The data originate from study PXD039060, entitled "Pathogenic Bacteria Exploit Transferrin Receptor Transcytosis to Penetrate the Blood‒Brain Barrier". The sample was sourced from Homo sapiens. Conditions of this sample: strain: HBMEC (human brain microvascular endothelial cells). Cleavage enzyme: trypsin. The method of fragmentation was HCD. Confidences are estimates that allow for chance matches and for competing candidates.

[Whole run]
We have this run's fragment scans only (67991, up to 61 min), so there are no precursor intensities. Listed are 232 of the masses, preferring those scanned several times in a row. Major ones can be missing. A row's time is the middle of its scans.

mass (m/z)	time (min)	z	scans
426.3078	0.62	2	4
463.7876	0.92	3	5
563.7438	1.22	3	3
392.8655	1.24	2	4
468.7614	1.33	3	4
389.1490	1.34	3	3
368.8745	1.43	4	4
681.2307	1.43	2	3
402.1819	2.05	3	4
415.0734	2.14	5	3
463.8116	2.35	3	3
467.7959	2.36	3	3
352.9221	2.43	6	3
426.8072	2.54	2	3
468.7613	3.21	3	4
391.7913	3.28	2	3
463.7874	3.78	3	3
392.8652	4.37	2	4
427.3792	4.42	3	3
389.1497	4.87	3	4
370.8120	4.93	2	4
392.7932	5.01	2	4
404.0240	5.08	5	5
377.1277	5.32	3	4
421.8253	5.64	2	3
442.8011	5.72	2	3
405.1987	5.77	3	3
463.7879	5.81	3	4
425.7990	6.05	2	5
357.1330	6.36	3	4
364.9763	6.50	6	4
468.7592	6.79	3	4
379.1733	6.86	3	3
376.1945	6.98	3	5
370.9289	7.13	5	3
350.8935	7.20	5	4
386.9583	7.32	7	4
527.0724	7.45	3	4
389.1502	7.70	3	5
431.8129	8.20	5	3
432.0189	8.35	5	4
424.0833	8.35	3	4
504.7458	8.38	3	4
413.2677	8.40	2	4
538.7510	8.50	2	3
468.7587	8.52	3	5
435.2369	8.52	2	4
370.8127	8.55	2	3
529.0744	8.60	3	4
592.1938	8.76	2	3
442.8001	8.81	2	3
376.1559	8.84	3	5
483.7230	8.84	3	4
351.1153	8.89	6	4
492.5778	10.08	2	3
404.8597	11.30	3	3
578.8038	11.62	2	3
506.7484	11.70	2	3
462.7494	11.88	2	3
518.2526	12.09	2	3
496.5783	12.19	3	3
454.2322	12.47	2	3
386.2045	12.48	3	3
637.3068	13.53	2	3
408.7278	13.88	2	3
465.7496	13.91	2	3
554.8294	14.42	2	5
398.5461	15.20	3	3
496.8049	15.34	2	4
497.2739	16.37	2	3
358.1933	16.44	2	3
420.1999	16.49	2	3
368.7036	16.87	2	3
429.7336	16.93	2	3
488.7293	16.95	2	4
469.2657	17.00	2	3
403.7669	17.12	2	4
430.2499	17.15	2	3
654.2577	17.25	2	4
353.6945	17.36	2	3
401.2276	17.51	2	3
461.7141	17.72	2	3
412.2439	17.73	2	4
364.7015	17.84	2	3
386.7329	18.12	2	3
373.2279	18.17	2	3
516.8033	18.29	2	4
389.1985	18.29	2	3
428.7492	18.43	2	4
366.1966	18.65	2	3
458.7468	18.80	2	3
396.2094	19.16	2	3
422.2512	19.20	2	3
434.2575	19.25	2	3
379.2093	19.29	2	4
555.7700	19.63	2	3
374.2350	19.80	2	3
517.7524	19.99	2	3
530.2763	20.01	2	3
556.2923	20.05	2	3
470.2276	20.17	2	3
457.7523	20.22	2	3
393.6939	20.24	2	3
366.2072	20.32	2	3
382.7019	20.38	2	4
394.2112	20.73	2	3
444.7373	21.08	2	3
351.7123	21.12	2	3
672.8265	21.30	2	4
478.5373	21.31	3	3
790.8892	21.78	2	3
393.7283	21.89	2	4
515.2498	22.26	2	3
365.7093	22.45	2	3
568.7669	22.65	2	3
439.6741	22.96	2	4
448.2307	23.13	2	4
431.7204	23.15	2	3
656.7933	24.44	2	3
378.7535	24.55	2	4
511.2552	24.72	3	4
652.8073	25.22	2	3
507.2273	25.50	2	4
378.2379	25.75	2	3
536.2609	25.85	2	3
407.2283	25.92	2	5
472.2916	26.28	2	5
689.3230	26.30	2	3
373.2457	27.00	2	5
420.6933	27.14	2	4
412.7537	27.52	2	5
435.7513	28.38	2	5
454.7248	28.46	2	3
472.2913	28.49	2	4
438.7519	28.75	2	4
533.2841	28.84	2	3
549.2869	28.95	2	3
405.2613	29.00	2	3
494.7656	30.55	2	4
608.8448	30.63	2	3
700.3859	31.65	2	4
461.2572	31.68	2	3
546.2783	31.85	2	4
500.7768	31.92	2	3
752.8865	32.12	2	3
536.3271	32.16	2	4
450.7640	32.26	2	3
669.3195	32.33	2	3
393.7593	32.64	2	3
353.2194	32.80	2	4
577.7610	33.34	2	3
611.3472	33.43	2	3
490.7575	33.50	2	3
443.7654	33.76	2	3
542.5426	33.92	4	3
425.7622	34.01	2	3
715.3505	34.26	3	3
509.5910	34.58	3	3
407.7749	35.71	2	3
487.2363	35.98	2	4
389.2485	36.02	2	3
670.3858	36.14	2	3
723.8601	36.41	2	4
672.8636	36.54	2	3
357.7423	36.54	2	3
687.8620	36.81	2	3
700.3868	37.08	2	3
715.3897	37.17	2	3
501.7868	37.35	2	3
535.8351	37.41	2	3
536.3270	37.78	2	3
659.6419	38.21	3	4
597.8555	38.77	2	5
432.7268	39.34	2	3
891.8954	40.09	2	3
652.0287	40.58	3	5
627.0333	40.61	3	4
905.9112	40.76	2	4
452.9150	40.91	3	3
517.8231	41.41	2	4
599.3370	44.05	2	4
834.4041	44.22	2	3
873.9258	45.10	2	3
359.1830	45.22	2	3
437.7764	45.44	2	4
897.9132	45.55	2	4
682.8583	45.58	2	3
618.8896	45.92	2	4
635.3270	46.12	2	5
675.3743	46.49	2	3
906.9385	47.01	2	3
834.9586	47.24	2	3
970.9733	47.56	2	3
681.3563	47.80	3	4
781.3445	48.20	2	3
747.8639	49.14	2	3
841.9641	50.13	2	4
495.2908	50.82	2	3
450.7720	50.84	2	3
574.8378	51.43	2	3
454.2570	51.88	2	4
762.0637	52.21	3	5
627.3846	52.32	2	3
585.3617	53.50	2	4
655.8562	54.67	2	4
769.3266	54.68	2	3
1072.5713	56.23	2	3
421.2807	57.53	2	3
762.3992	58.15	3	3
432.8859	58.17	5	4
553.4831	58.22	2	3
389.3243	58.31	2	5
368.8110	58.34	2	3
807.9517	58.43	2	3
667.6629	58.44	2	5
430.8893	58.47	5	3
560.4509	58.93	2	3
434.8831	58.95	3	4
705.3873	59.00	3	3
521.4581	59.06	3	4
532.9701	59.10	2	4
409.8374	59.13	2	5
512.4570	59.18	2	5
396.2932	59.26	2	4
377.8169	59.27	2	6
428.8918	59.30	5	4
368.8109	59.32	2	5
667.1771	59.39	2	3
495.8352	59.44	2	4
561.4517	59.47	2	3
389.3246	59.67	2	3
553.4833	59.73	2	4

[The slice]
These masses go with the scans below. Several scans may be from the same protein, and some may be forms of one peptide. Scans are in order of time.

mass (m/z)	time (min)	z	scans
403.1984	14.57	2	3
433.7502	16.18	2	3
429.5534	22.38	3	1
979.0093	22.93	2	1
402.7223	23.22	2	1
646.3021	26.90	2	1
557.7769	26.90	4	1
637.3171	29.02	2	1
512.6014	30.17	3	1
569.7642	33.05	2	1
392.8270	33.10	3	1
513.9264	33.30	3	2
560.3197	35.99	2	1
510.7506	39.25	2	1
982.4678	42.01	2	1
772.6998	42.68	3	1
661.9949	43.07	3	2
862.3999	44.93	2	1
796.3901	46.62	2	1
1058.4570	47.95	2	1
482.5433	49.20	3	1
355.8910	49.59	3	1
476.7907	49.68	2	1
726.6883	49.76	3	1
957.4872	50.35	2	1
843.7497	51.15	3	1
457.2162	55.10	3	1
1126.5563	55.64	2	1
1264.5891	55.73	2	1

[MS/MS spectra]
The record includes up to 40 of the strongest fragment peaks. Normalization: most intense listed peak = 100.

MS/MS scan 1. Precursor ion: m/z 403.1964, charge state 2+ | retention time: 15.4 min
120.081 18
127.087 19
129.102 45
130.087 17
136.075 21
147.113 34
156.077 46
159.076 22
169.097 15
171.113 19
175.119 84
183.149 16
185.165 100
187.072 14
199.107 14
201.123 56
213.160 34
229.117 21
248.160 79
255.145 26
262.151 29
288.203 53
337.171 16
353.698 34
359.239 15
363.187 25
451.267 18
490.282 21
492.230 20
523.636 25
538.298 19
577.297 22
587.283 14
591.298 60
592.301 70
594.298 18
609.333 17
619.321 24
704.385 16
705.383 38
Top hit: GEEMIAR
ID confidence: probable
Source protein: Dystonin (DST, Q03001)
Assignments:
175.119 → y1 +R
359.239 → y3 +IA
490.282 → y4 +M
619.321 → y5 +E
187.072 → b2 +GE
159.076 → a2

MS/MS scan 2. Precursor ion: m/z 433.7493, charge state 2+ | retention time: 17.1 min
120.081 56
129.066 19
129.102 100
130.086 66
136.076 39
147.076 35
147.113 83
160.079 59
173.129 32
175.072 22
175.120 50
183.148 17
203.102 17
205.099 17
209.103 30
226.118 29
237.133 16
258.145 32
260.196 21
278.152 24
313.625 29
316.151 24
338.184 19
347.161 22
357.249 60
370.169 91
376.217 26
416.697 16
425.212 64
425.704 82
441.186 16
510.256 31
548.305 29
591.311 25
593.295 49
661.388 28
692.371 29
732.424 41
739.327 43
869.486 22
Top hit: PQFHPLK
ID confidence: probable
Source protein: N-acetylgalactosamine-6-sulfatase (GALNS, P34059)
Assignments:
147.113 → y1 +K
260.196 → y2 +L
357.249 → y3 +P
226.118 → b2 +PQ
129.102 → y1-H2O
130.086 → y1-NH3
120.081 → imm. F

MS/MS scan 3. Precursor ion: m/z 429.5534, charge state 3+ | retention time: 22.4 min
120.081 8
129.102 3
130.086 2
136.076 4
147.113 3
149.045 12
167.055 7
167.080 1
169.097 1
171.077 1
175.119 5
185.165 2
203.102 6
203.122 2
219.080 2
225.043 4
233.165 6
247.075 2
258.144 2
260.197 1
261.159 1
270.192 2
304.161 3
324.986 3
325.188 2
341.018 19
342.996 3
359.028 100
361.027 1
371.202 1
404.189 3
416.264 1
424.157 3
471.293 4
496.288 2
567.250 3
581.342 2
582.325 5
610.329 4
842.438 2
Top hit: VDMVTEQLHSK
ID confidence: probable
Source protein: Dystonin (DST, Q03001)
Assignments:
147.113 → y1 +K
371.202 → y3 +HS
842.438 → y7
129.102 → y1-H2O
130.086 → y1-NH3

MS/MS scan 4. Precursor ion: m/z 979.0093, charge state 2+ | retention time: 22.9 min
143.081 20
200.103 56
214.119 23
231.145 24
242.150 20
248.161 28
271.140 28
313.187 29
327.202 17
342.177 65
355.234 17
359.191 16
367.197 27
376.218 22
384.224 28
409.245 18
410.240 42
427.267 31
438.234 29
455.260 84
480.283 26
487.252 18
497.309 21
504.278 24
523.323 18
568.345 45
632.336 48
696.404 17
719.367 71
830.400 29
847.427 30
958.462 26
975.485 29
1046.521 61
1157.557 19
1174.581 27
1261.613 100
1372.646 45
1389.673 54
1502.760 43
Top hit: AAAQLLQSQAQQSGAQQTK
ID confidence: confident
Source protein: Septin-11 (SEPTIN11, Q9NVA2)
Assignments:
248.161 → y2 +TK
376.218 → y3 +Q
504.278 → y4 +Q
632.336 → y6 +GA
719.367 → y7 +S
847.427 → y8 +Q
975.485 → y9 +Q
1046.521 → y10 +A
1174.581 → y11 +Q
1261.613 → y12 +S
1389.673 → y13 +Q
1502.760 → y14 +L
143.081 → b2 +AA
214.119 → b3 +A
342.177 → b4 +Q
455.260 → b5 +L
568.345 → b6 +L
696.404 → b7 +Q
359.191 → y3-NH3
487.252 → y4-NH3
830.400 → y8-NH3
958.462 → y9-NH3
1157.557 → y11-NH3
1372.646 → y13-NH3
438.234 → b5-NH3
427.267 → a5
200.103 → internal-AQ
242.150 → internal-QL
271.140 → internal-AAQ
313.187 → internal-AQL
355.234 → internal-QLL
384.224 → internal-AAQL

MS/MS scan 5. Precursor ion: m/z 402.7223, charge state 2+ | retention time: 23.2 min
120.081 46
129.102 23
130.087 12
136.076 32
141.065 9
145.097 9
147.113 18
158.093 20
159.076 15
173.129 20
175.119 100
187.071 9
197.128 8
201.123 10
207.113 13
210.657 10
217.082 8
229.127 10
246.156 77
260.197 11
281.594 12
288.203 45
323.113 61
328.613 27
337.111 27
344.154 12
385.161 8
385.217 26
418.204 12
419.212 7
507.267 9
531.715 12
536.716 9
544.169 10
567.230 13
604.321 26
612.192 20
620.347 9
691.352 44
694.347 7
Top hit: ISGWVSR
ID confidence: probable
Source protein: Exportin-1 (XPO1, O14980)
Assignments:
175.119 → y1 +R
604.321 → y5
691.352 → y6 +S
201.123 → b2 +IS
158.093 → y1-NH3
173.129 → a2

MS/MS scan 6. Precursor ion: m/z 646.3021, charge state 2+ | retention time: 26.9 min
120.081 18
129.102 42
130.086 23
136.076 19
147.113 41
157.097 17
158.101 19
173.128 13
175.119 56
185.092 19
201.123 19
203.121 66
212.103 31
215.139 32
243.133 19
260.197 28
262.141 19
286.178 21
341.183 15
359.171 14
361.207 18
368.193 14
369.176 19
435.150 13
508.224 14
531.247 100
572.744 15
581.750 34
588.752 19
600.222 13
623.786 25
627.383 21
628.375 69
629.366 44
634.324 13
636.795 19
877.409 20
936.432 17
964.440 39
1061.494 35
Top hit: MVPSDQGDMALK
ID confidence: probable
Source protein: Retinoid-inducible serine carboxypeptidase (SCPEP1, Q9HB40)
Assignments:
147.113 → y1 +K
260.197 → y2 +L
634.324 → y6
877.409 → y8 +DQ
964.440 → y9 +S
1061.494 → y10 +P
531.247 → y10^2+
129.102 → y1-H2O
130.086 → y1-NH3
203.121 → a2
600.222 → internal-PSDQGD

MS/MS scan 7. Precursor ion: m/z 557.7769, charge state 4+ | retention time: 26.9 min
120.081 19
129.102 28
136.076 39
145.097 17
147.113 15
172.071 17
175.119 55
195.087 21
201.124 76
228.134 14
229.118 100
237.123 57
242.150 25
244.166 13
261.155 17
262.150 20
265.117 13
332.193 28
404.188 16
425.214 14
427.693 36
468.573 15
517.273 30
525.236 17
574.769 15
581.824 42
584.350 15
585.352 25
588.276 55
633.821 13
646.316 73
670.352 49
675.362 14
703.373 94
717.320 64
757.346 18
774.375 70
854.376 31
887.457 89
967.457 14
Top hit: ATGHDITEHSVLIHEYYSR
ID confidence: confident
Source protein: Eukaryotic translation initiation factor 3 subunit F (EIF3F, O00303)
Assignments:
175.119 → y1 +R
262.150 → y2 +S
425.214 → y3 +Y
588.276 → y4 +Y
717.320 → y5 +E
854.376 → y6 +H
427.693 → y6^2+
967.457 → y7 +I
633.821 → y10^2+ +SVL
468.573 → y11^3+ +H
525.236 → b10^2+
574.769 → b11^2+ +V
404.188 → b8-H2O^2+
145.097 → a2
136.076 → imm. Y

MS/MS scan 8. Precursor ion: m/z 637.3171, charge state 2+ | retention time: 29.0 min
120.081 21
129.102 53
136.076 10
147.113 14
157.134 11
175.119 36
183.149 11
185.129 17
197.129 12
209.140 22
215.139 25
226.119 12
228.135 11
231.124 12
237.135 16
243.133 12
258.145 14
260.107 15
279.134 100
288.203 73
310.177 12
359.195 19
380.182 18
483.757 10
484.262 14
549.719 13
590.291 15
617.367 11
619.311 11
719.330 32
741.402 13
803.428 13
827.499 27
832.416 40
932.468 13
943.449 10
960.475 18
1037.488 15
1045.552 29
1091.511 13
Top hit: HVNDLYEDLR
ID confidence: probable
Source protein: Dystonin (DST, Q03001)
Assignments:
175.119 → y1 +R
288.203 → y2 +L
1037.488 → y8
237.135 → b2 +HV
209.140 → a2
136.076 → imm. Y

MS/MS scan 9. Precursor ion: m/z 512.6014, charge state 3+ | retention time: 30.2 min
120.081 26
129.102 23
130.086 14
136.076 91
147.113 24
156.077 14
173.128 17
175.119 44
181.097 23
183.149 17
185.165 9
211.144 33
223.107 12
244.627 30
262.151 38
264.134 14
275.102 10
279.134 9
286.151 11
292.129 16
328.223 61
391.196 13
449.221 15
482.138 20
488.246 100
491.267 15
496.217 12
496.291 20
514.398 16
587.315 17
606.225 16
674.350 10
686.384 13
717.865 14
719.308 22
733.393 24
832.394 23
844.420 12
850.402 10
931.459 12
Top hit: ENENHLLVVPESR
ID confidence: confident
Source protein: Cyclin-dependent kinase 11A (CDK11A, Q9UQ88) (or a close relative)
Assignments:
175.119 → y1 +R
262.151 → y2 +S
391.196 → y3 +E
488.246 → y4 +P
244.627 → y4^2+
587.315 → y5 +V
686.384 → y6 +V
850.402 → b7
606.225 → b5-H2O
719.308 → b6-H2O
832.394 → b7-H2O
931.459 → b8-H2O

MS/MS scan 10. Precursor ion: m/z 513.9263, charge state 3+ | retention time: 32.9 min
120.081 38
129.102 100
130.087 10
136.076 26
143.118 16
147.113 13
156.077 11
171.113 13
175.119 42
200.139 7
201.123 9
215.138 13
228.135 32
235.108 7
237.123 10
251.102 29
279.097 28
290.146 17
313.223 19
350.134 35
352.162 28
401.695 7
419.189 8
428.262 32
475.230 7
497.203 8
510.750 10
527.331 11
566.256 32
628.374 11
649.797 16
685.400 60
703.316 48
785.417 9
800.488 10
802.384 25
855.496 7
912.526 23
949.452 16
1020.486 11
Top hit: LKDYAFVHFEDR
ID confidence: confident
Source protein: Heterogeneous nuclear ribonucleoprotein R (HNRNPR, O43390)
Assignments:
175.119 → y1 +R
290.146 → y2 +D
419.189 → y3 +E
566.256 → y4 +F
703.316 → y5 +H
352.162 → y5^2+
802.384 → y6 +V
401.695 → y6^2+
949.452 → y7 +F
475.230 → y7^2+
1020.486 → y8 +A
510.750 → y8^2+
649.797 → y10^2+ +DY
350.134 → internal-DYA
497.203 → internal-DYAF
120.081 → imm. F
136.076 → imm. Y

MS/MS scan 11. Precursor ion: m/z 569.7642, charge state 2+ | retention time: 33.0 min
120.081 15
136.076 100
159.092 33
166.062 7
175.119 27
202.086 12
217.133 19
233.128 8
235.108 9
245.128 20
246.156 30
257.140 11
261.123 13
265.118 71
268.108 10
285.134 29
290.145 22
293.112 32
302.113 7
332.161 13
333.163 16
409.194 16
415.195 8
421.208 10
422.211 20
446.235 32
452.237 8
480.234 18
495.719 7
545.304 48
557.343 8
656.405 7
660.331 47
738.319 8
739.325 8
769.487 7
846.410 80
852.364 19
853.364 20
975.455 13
Top hit: YEWDVAEAR
ID confidence: confident
Source protein: Elongation factor 2 (EEF2, P13639)
Assignments:
175.119 → y1 +R
246.156 → y2 +A
446.235 → y4 +AE
545.304 → y5 +V
660.331 → y6 +D
846.410 → y7 +W
975.455 → y8 +E
293.112 → b2 +YE
415.195 → y7-NH3^2+
265.118 → a2
302.113 → internal-WD
136.076 → imm. Y
159.092 → imm. W

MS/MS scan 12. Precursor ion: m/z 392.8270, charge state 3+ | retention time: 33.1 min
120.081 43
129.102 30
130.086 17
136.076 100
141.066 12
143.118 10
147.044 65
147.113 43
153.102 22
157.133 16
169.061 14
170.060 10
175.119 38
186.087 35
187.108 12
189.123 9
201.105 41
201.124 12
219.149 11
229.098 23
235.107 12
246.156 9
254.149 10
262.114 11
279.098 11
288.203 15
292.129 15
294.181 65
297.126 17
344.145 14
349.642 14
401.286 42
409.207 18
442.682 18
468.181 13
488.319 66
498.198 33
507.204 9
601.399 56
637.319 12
Top hit: YEWDVAEAR + a calcium ion in place of two protons (+37.947 Da) (site open)
ID confidence: possible
Source protein: Elongation factor 2 (EEF2, P13639), if the peptide is right
Assignments:
175.119 → y1 +R
246.156 → y2 +A
349.642 → y6^2+
442.682 → y7^2+ +W
507.204 → y8^2+ +E
498.198 → y8-H2O^2+
136.076 → imm. Y

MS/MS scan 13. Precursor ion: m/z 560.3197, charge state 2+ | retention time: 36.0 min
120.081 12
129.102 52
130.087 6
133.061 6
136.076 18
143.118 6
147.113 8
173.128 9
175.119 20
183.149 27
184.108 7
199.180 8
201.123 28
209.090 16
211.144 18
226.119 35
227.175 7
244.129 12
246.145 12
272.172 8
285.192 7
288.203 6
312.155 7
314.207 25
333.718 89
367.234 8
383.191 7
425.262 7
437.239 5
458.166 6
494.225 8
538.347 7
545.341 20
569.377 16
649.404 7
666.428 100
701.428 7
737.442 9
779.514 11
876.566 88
Top hit: (-17.03)-QVTAAQLHLR
ID confidence: probable
Source protein: Large ribosomal subunit protein uL13m (MRPL13, Q9BYD1)
Assignments:
175.119 → y1 +R
288.203 → y2 +L
425.262 → y3 +H
538.347 → y4 +L
737.442 → y6 +AQ
312.155 → b3 +(-17.03)-QVT
383.191 → b4 +A

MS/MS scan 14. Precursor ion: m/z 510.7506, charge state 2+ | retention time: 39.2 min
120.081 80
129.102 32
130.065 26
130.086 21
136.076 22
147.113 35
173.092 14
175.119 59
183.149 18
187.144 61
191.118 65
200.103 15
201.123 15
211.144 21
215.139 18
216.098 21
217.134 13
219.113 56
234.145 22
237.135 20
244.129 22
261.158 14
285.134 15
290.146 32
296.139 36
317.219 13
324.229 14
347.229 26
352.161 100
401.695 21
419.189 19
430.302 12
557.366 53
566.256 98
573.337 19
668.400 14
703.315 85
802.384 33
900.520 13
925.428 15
Against scan 10, this peptide measures about 519.27 Da lighter. Shared peaks include that scan's y1, y2, y3, y4, y5, y5^2+, y6 and y6^2+.
Top hit: AFVHFEDR
ID confidence: confident
Source protein: Heterogeneous nuclear ribonucleoprotein R (HNRNPR, O43390)
Assignments:
175.119 → y1 +R
290.146 → y2 +D
419.189 → y3 +E
566.256 → y4 +F
703.315 → y5 +H
352.161 → y5^2+
802.384 → y6 +V
401.695 → y6^2+
219.113 → b2 +AF
191.118 → a2
237.135 → internal-VH
285.134 → internal-HF
120.081 → imm. F

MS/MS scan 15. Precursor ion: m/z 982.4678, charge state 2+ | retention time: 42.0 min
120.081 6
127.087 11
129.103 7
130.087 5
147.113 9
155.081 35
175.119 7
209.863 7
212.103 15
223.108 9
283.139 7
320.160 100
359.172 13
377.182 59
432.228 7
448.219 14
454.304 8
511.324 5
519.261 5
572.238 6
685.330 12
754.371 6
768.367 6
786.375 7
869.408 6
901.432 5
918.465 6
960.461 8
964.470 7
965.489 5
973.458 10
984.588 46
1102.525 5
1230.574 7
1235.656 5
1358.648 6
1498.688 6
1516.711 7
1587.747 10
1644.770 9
Top hit: ETGFHLTTTNQGASAAGPGF
ID confidence: confident
Source protein: Cyclin-dependent kinase 11A (CDK11A, Q9UQ88) (or a close relative)
Assignments:
223.108 → y2 +GF
320.160 → y3 +P
377.182 → y4 +G
448.219 → y5 +A
519.261 → y6 +A
572.238 → b5
685.330 → b6 +L
786.375 → b7 +T
1102.525 → b10 +TTN
1230.574 → b11 +Q
1358.648 → b13 +GA
1516.711 → b15 +SA
1587.747 → b16 +A
1644.770 → b17 +G
359.172 → y4-H2O
768.367 → b7-H2O
869.408 → b8-H2O
1498.688 → b15-H2O
973.458 → p-H2O^2+
127.087 → internal-GP-CO
155.081 → internal-GP
212.103 → internal-GPG
283.139 → internal-AGPG
120.081 → imm. F

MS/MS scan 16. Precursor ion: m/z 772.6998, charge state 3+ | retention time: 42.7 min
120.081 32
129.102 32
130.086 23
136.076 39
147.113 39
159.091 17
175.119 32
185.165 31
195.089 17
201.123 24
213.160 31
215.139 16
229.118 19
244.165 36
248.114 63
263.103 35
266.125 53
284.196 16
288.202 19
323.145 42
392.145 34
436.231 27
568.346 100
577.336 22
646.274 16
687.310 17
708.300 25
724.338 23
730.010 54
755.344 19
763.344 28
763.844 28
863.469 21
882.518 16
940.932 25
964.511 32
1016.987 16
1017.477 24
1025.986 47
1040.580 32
Top hit: no confident match

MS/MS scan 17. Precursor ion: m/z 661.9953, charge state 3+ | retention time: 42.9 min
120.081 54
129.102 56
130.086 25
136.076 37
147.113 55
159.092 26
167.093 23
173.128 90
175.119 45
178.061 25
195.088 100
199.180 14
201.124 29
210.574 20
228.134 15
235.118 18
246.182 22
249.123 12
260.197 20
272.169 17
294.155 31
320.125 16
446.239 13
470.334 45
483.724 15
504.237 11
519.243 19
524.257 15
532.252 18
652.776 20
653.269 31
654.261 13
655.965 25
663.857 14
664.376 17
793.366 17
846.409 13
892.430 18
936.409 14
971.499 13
Top hit: GHVFEESQVAGTPMFVVK with a sodium ion in place of a proton (+21.982 Da); the site is not settled
ID confidence: unlikely
Source protein: Elongation factor 2 (EEF2, P13639), if the peptide is right
Assignments:
147.113 → y1 +K
246.182 → y2 +V
173.128 → y3^2+ +V
195.088 → b2 +GH
294.155 → b3 +V
129.102 → y1-H2O
130.086 → y1-NH3
167.093 → a2
228.134 → internal-VAG
120.081 → imm. F

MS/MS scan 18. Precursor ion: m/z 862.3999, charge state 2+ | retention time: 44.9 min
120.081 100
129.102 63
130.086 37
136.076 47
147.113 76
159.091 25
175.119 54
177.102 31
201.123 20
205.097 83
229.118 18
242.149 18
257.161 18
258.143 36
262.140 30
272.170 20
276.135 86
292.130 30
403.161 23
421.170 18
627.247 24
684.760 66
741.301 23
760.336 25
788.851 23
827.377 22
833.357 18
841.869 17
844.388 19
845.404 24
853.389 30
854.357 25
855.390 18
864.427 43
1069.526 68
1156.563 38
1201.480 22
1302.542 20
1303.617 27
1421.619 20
Top hit: FGSEFSPELQASFQK plus a sodium ion in place of a proton (+21.982 Da), site not determined
ID confidence: probable
Source protein: Hemoglobin fetal subunit beta (P02081, Bos taurus) (or a close relative), a common contaminant
Assignments:
147.113 → y1 +K
1069.526 → y9
1156.563 → y10 +S
1303.617 → y11 +F
788.851 → y14^2+ +GSE
205.097 → b2 +FG
292.130 → b3 +S
421.170 → b4 +E
1302.542 → b12
129.102 → y1-H2O
130.086 → y1-NH3
257.161 → y2-H2O
258.143 → y2-NH3
403.161 → b4-H2O
177.102 → a2
853.389 → p-H2O^2+
242.149 → internal-LQ
276.135 → internal-FQ
120.081 → imm. F

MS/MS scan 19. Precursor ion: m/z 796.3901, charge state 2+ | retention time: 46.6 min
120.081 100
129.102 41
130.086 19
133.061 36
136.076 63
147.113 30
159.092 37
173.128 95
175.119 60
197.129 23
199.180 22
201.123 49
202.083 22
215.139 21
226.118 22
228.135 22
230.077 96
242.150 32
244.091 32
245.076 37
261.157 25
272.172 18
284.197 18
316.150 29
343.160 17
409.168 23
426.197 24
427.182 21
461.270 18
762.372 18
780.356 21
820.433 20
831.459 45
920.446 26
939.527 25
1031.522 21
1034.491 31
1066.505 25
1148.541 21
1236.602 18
Top hit: SIDELNSAWDSLNK
ID confidence: confident
Source protein: Dystonin (DST, Q03001)
Assignments:
147.113 → y1 +K
261.157 → y2 +N
461.270 → y4 +SL
762.372 → y6 +WD
920.446 → y8 +SA
1034.491 → y9 +N
201.123 → b2 +SI
316.150 → b3 +D
129.102 → y1-H2O
130.086 → y1-NH3
427.182 → b4-H2O
173.128 → a2
159.092 → imm. W

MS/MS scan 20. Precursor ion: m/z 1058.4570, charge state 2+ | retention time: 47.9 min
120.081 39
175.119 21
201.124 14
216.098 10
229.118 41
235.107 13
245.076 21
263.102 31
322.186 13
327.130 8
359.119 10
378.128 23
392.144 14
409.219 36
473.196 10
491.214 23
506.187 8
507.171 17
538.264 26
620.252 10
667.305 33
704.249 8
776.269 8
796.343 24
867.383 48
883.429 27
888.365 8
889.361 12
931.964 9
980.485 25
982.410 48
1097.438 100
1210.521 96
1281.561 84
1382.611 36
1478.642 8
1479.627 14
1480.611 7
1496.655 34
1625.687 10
Top hit: IDFDENTALDDAEEESFR
ID confidence: confident
Source protein: Reticulocalbin-2 (RCN2, Q14257)
Assignments:
175.119 → y1 +R
322.186 → y2 +F
409.219 → y3 +S
538.264 → y4 +E
667.305 → y5 +E
796.343 → y6 +E
867.383 → y7 +A
982.410 → y8 +D
1097.438 → y9 +D
1210.521 → y10 +L
1281.561 → y11 +A
1382.611 → y12 +T
1496.655 → y13 +N
1625.687 → y14 +E
229.118 → b2 +ID
491.214 → b4 +FD
620.252 → b5 +E
1478.642 → y13-H2O
1479.627 → y13-NH3
888.365 → b8-H2O
889.361 → b8-NH3
201.124 → a2
216.098 → internal-NT
235.107 → internal-SF
245.076 → internal-DE
263.102 → internal-DF
359.119 → internal-DEN
378.128 → internal-DFD
392.144 → internal-FDE
506.187 → internal-FDEN
507.171 → internal-DFDE
120.081 → imm. F

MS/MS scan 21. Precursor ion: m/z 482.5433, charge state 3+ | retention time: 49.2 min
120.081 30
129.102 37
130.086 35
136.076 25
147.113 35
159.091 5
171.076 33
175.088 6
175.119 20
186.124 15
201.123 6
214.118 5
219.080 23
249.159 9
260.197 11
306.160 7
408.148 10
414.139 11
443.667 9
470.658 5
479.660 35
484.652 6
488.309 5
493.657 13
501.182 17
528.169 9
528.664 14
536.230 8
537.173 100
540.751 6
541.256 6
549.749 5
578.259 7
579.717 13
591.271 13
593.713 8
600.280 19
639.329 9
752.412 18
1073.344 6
Top hit: DMTSEQLDDILK plus a calcium ion in place of two protons (+37.947 Da), site not determined
ID confidence: probable
Source protein: Sodium/potassium-transporting ATPase subunit alpha-1 (ATP1A1, P05023)
Assignments:
147.113 → y1 +K
260.197 → y2 +L
488.309 → y4 +DI
549.749 → y9^2+
600.280 → y10^2+ +T
1073.344 → b9
129.102 → y1-H2O
130.086 → y1-NH3
540.751 → y9-H2O^2+
591.271 → y10-H2O^2+
219.080 → a2
541.256 → y9-H2O^2+ isotope

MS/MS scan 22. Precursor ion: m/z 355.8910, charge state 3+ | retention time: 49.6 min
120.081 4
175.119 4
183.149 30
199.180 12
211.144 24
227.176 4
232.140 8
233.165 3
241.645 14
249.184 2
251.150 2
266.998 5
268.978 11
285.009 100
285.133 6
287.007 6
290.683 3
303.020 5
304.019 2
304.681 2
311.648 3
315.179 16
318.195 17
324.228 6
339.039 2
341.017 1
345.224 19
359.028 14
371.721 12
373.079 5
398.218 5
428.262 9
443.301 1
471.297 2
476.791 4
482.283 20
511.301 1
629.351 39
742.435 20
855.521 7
Top hit: LPLIFHLGR
ID confidence: confident
Source protein: N-acetylgalactosamine-6-sulfatase (GALNS, P34059)
Assignments:
175.119 → y1 +R
232.140 → y2 +G
345.224 → y3 +L
482.283 → y4 +H
241.645 → y4^2+
629.351 → y5 +F
315.179 → y5^2+
742.435 → y6 +I
371.721 → y6^2+
855.521 → y7 +L
428.262 → y7^2+
476.791 → y8^2+ +P
318.195 → y8^3+
211.144 → b2 +LP
324.228 → b3 +L
183.149 → a2
199.180 → internal-LI-CO
227.176 → internal-LI
251.150 → internal-HL
285.133 → internal-FH
398.218 → internal-IFH
471.297 → internal-PLIF
511.301 → internal-LIFH
120.081 → imm. F

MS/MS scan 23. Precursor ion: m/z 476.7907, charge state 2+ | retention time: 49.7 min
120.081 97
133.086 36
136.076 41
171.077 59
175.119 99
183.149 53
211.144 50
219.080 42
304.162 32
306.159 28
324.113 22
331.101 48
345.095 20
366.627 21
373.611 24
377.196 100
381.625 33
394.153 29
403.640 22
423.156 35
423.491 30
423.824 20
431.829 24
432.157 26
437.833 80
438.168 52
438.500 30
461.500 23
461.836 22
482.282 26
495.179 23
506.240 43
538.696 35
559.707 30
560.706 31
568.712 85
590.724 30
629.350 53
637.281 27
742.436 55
Against scan 22, the neutral mass is about 113.08 Da lighter. Recurring here: that scan's y1, y4, y5 and y6. Moved by the same mass: scan 22's b3 to 211.144 (b2 here).
Top hit: PLIFHLGR
ID confidence: confident
Source protein: N-acetylgalactosamine-6-sulfatase (GALNS, P34059)
Assignments:
175.119 → y1 +R
482.282 → y4 +HLG
629.350 → y5 +F
742.436 → y6 +I
211.144 → b2 +PL
183.149 → a2
120.081 → imm. F

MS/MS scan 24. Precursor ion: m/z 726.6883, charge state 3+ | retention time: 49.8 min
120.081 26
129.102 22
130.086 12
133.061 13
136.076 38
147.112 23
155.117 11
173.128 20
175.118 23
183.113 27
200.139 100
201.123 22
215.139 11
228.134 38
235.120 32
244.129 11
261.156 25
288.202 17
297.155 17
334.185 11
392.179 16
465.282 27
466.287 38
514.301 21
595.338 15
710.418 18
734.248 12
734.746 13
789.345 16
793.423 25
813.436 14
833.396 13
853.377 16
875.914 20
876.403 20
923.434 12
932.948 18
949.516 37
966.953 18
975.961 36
Top hit: NLSLSGHVGFDSLPDQLVNK with a calcium ion in place of two protons (+37.947 Da) (unlocalised)
ID confidence: possible
Source protein: Septin-11 (SEPTIN11, Q9NVA2), if the peptide is right
Assignments:
147.112 → y1 +K
261.156 → y2 +N
813.436 → y7
875.914 → y16^2+
975.961 → y18^2+ +SL
228.134 → b2 +NL
789.345 → b15^2+
853.377 → b16^2+ +Q
129.102 → y1-H2O
130.086 → y1-NH3
244.129 → y2-NH3
923.434 → y17-H2O^2+
966.953 → y18-H2O^2+
297.155 → b3-H2O
200.139 → a2
173.128 → internal-LS-CO
183.113 → internal-LS-H2O
201.123 → internal-LS
120.081 → imm. F

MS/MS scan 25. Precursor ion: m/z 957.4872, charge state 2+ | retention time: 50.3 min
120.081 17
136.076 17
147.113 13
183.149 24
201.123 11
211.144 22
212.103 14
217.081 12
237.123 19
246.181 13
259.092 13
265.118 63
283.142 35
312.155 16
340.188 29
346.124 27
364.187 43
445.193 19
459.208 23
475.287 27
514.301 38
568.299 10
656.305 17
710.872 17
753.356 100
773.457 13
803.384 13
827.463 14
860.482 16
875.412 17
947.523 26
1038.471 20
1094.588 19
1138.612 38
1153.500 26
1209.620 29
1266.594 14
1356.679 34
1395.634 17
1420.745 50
Top hit: LSEEVFDFSSGQITQVK
ID confidence: probable
Source protein: Exportin-1 (XPO1, O14980)
Assignments:
147.113 → y1 +K
246.181 → y2 +V
475.287 → y4 +TQ
773.457 → y7 +GQI
860.482 → y8 +S
947.523 → y9 +S
1094.588 → y10 +F
1209.620 → y11 +D
1356.679 → y12 +F
201.123 → b2 +LS
459.208 → b4 +EE
312.155 → b3-H2O
346.124 → internal-SEE
445.193 → internal-SEEV
120.081 → imm. F

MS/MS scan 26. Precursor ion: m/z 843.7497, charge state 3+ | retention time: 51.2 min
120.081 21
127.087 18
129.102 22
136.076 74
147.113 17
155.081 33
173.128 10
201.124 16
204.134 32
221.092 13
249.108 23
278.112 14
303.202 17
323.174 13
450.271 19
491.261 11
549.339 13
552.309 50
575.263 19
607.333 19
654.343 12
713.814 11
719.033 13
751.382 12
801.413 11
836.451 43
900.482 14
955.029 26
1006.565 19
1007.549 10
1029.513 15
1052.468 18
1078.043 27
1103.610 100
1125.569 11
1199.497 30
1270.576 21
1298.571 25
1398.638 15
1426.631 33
Top hit: YGGPPPDSVYSGVQPGIGTEVFVGK, carrying a sodium ion in place of a proton (+21.982 Da) at an undetermined site
ID confidence: probable
Source protein: Heterogeneous nuclear ribonucleoprotein R (HNRNPR, O43390)
Assignments:
147.113 → y1 +K
204.134 → y2 +G
303.202 → y3 +V
450.271 → y4 +F
549.339 → y5 +V
836.451 → y8 +GTE
1006.565 → y10 +GI
1103.610 → y11 +P
552.309 → y11^2+
1029.513 → y20^2+
1078.043 → y21^2+ +P
751.382 → y22^3+ +P
221.092 → b2 +YG
278.112 → b3 +G
1199.497 → b12
1298.571 → b13 +V
1426.631 → b14 +Q
129.102 → y1-H2O
607.333 → y12-H2O^2+
1270.576 → a13
1398.638 → a14
127.087 → internal-GP-CO
155.081 → internal-GP
120.081 → imm. F
136.076 → imm. Y

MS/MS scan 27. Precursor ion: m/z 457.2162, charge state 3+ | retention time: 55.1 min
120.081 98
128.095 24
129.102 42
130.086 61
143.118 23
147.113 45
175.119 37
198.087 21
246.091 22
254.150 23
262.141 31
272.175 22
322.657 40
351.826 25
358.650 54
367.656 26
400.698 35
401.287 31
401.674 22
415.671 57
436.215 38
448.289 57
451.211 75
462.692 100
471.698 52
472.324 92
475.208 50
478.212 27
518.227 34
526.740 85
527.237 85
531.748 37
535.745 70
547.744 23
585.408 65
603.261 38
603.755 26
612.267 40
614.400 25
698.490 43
Top hit: EGIPALDNFLDK with a calcium ion in place of two protons (+37.947 Da); the site is not settled
ID confidence: possible
Source protein: Elongation factor 2 (EEF2, P13639), if the peptide is right
Assignments:
147.113 → y1 +K
262.141 → y2 +D
535.745 → y9^2+
129.102 → y1-H2O
130.086 → y1-NH3
478.212 → y8-H2O^2+
526.740 → y9-H2O^2+
527.237 → y9-NH3^2+
451.211 → p-H2O^3+
120.081 → imm. F

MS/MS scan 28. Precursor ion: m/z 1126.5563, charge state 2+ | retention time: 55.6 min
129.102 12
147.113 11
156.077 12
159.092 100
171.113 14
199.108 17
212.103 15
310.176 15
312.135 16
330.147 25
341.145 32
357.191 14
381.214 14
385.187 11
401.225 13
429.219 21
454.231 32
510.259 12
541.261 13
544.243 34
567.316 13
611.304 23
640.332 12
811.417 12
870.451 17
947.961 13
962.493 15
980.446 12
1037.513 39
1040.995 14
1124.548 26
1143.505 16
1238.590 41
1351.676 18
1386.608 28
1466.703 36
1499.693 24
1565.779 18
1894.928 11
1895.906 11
Top hit: VSPNELILGWYATGHDITEH
ID confidence: probable
Source protein: Eukaryotic translation initiation factor 3 subunit F (EIF3F, O00303)
Assignments:
156.077 → y1 +H
980.446 → y9
1143.505 → y10 +Y
1386.608 → y12 +GW
1499.693 → y13 +L
640.332 → b6
341.145 → internal-PNE
357.191 → internal-LGW
454.231 → internal-PNEL
567.316 → internal-PNELI
159.092 → imm. W

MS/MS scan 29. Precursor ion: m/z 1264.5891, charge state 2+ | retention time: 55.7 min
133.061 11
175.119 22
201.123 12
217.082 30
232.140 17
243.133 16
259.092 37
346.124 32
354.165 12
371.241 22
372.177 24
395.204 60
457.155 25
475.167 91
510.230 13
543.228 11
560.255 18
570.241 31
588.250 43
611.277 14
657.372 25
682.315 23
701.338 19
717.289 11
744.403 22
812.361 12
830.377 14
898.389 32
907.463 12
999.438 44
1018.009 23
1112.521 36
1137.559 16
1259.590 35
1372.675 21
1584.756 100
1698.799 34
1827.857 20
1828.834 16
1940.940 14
Top hit: SEEEILENPDLFLTSEATDYGR
ID confidence: confident
Source protein: Reticulocalbin-2 (RCN2, Q14257)
Assignments:
175.119 → y1 +R
232.140 → y2 +G
395.204 → y3 +Y
510.230 → y4 +D
611.277 → y5 +T
682.315 → y6 +A
898.389 → y8 +SE
999.438 → y9 +T
1112.521 → y10 +L
1259.590 → y11 +F
1372.675 → y12 +L
1584.756 → y14 +PD
1698.799 → y15 +N
217.082 → b2 +SE
346.124 → b3 +E
475.167 → b4 +E
588.250 → b5 +I
701.338 → b6 +L
830.377 → b7 +E
457.155 → b4-H2O
570.241 → b5-H2O
812.361 → b7-H2O
1828.834 → b16-H2O
560.255 → a5
243.133 → internal-EI
259.092 → internal-EE
354.165 → internal-EEI-H2O
372.177 → internal-EEI

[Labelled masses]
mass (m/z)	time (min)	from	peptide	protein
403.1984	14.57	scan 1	GEEMIAR	DST
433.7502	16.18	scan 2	PQFHPLK	GALNS
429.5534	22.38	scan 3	VDMVTEQLHSK	DST
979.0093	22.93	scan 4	AAAQLLQSQAQQSGAQQTK	SEPTIN11
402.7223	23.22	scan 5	ISGWVSR	XPO1
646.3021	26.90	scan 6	MVPSDQGDMALK	SCPEP1
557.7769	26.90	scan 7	ATGHDITEHSVLIHEYYSR	EIF3F
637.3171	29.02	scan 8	HVNDLYEDLR	DST
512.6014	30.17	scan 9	ENENHLLVVPESR	CDK11A (or a close relative)
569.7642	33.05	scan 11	YEWDVAEAR	EEF2
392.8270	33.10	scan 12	YEWDVAEAR plus a calcium ion in place of two protons (+37.947 Da), site not determined (uncertain)	EEF2, if the peptide is right
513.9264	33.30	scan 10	LKDYAFVHFEDR	HNRNPR
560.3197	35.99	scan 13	(-17.03)-QVTAAQLHLR	MRPL13
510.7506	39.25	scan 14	AFVHFEDR	HNRNPR
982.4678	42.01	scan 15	ETGFHLTTTNQGASAAGPGF	CDK11A (or a close relative)
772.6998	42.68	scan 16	unknown	-
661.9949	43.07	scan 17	GHVFEESQVAGTPMFVVK, carrying a sodium ion in place of a proton (+21.982 Da) at an undetermined site (only a guess)	EEF2, if the peptide is right
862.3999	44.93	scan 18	FGSEFSPELQASFQK and a sodium ion in place of a proton (+21.982 Da), position not fixed by the fragments	Hemoglobin fetal subunit beta (P02081) of Bos taurus (or a close relative), a contaminant
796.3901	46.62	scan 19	SIDELNSAWDSLNK	DST
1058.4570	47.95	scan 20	IDFDENTALDDAEEESFR	RCN2
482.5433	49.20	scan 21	DMTSEQLDDILK with a calcium ion in place of two protons (+37.947 Da) (unlocalised)	ATP1A1
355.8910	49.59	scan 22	LPLIFHLGR	GALNS
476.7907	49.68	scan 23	PLIFHLGR	GALNS
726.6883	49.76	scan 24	NLSLSGHVGFDSLPDQLVNK + a calcium ion in place of two protons (+37.947 Da) (site open) (only a guess)	SEPTIN11, if the peptide is right
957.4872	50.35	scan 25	LSEEVFDFSSGQITQVK	XPO1
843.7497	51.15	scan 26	YGGPPPDSVYSGVQPGIGTEVFVGK with a sodium ion in place of a proton (+21.982 Da) (unlocalised)	HNRNPR
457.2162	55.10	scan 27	EGIPALDNFLDK with a calcium ion in place of two protons (+37.947 Da); the site is not settled (only a guess)	EEF2, if the peptide is right
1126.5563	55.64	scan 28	VSPNELILGWYATGHDITEH	EIF3F
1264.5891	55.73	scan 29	SEEEILENPDLFLTSEATDYGR	RCN2

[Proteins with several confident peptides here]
- Scans 1, 3, 8 and 19: 4 peptides of Dystonin (DST, Q03001). These scans cover residues 55-64, 5043-5053, 6109-6115 and 6240-6253 of its 7570 residues.
- Scans 2, 22 and 23: 3 peptides of N-acetylgalactosamine-6-sulfatase (GALNS, P34059). These scans cover residues 147-153 and 438-446 of its 522 residues.
- Scans 5 and 25: 2 peptides of Exportin-1 (XPO1, O14980). These scans cover residues 174-190 and 759-765 of its 1071 residues.
- Scans 7 and 28: 2 peptides of Eukaryotic translation initiation factor 3 subunit F (EIF3F, O00303). These scans cover residues 163-192 of its 357 residues.
- Scans 9 and 15: 2 peptides of Cyclin-dependent kinase 11A (CDK11A, Q9UQ88). These scans cover residues 352-364 and 760-779 of its 783 residues. Each could also come from a close relative.
- Scans 10, 14 and 26: 3 peptides of Heterogeneous nuclear ribonucleoprotein R (HNRNPR, O43390). These scans cover residues 147-171 and 373-384 of its 633 residues.
- Scans 20 and 29: 2 peptides of Reticulocalbin-2 (RCN2, Q14257). These scans cover residues 131-148 and 284-305 of its 317 residues.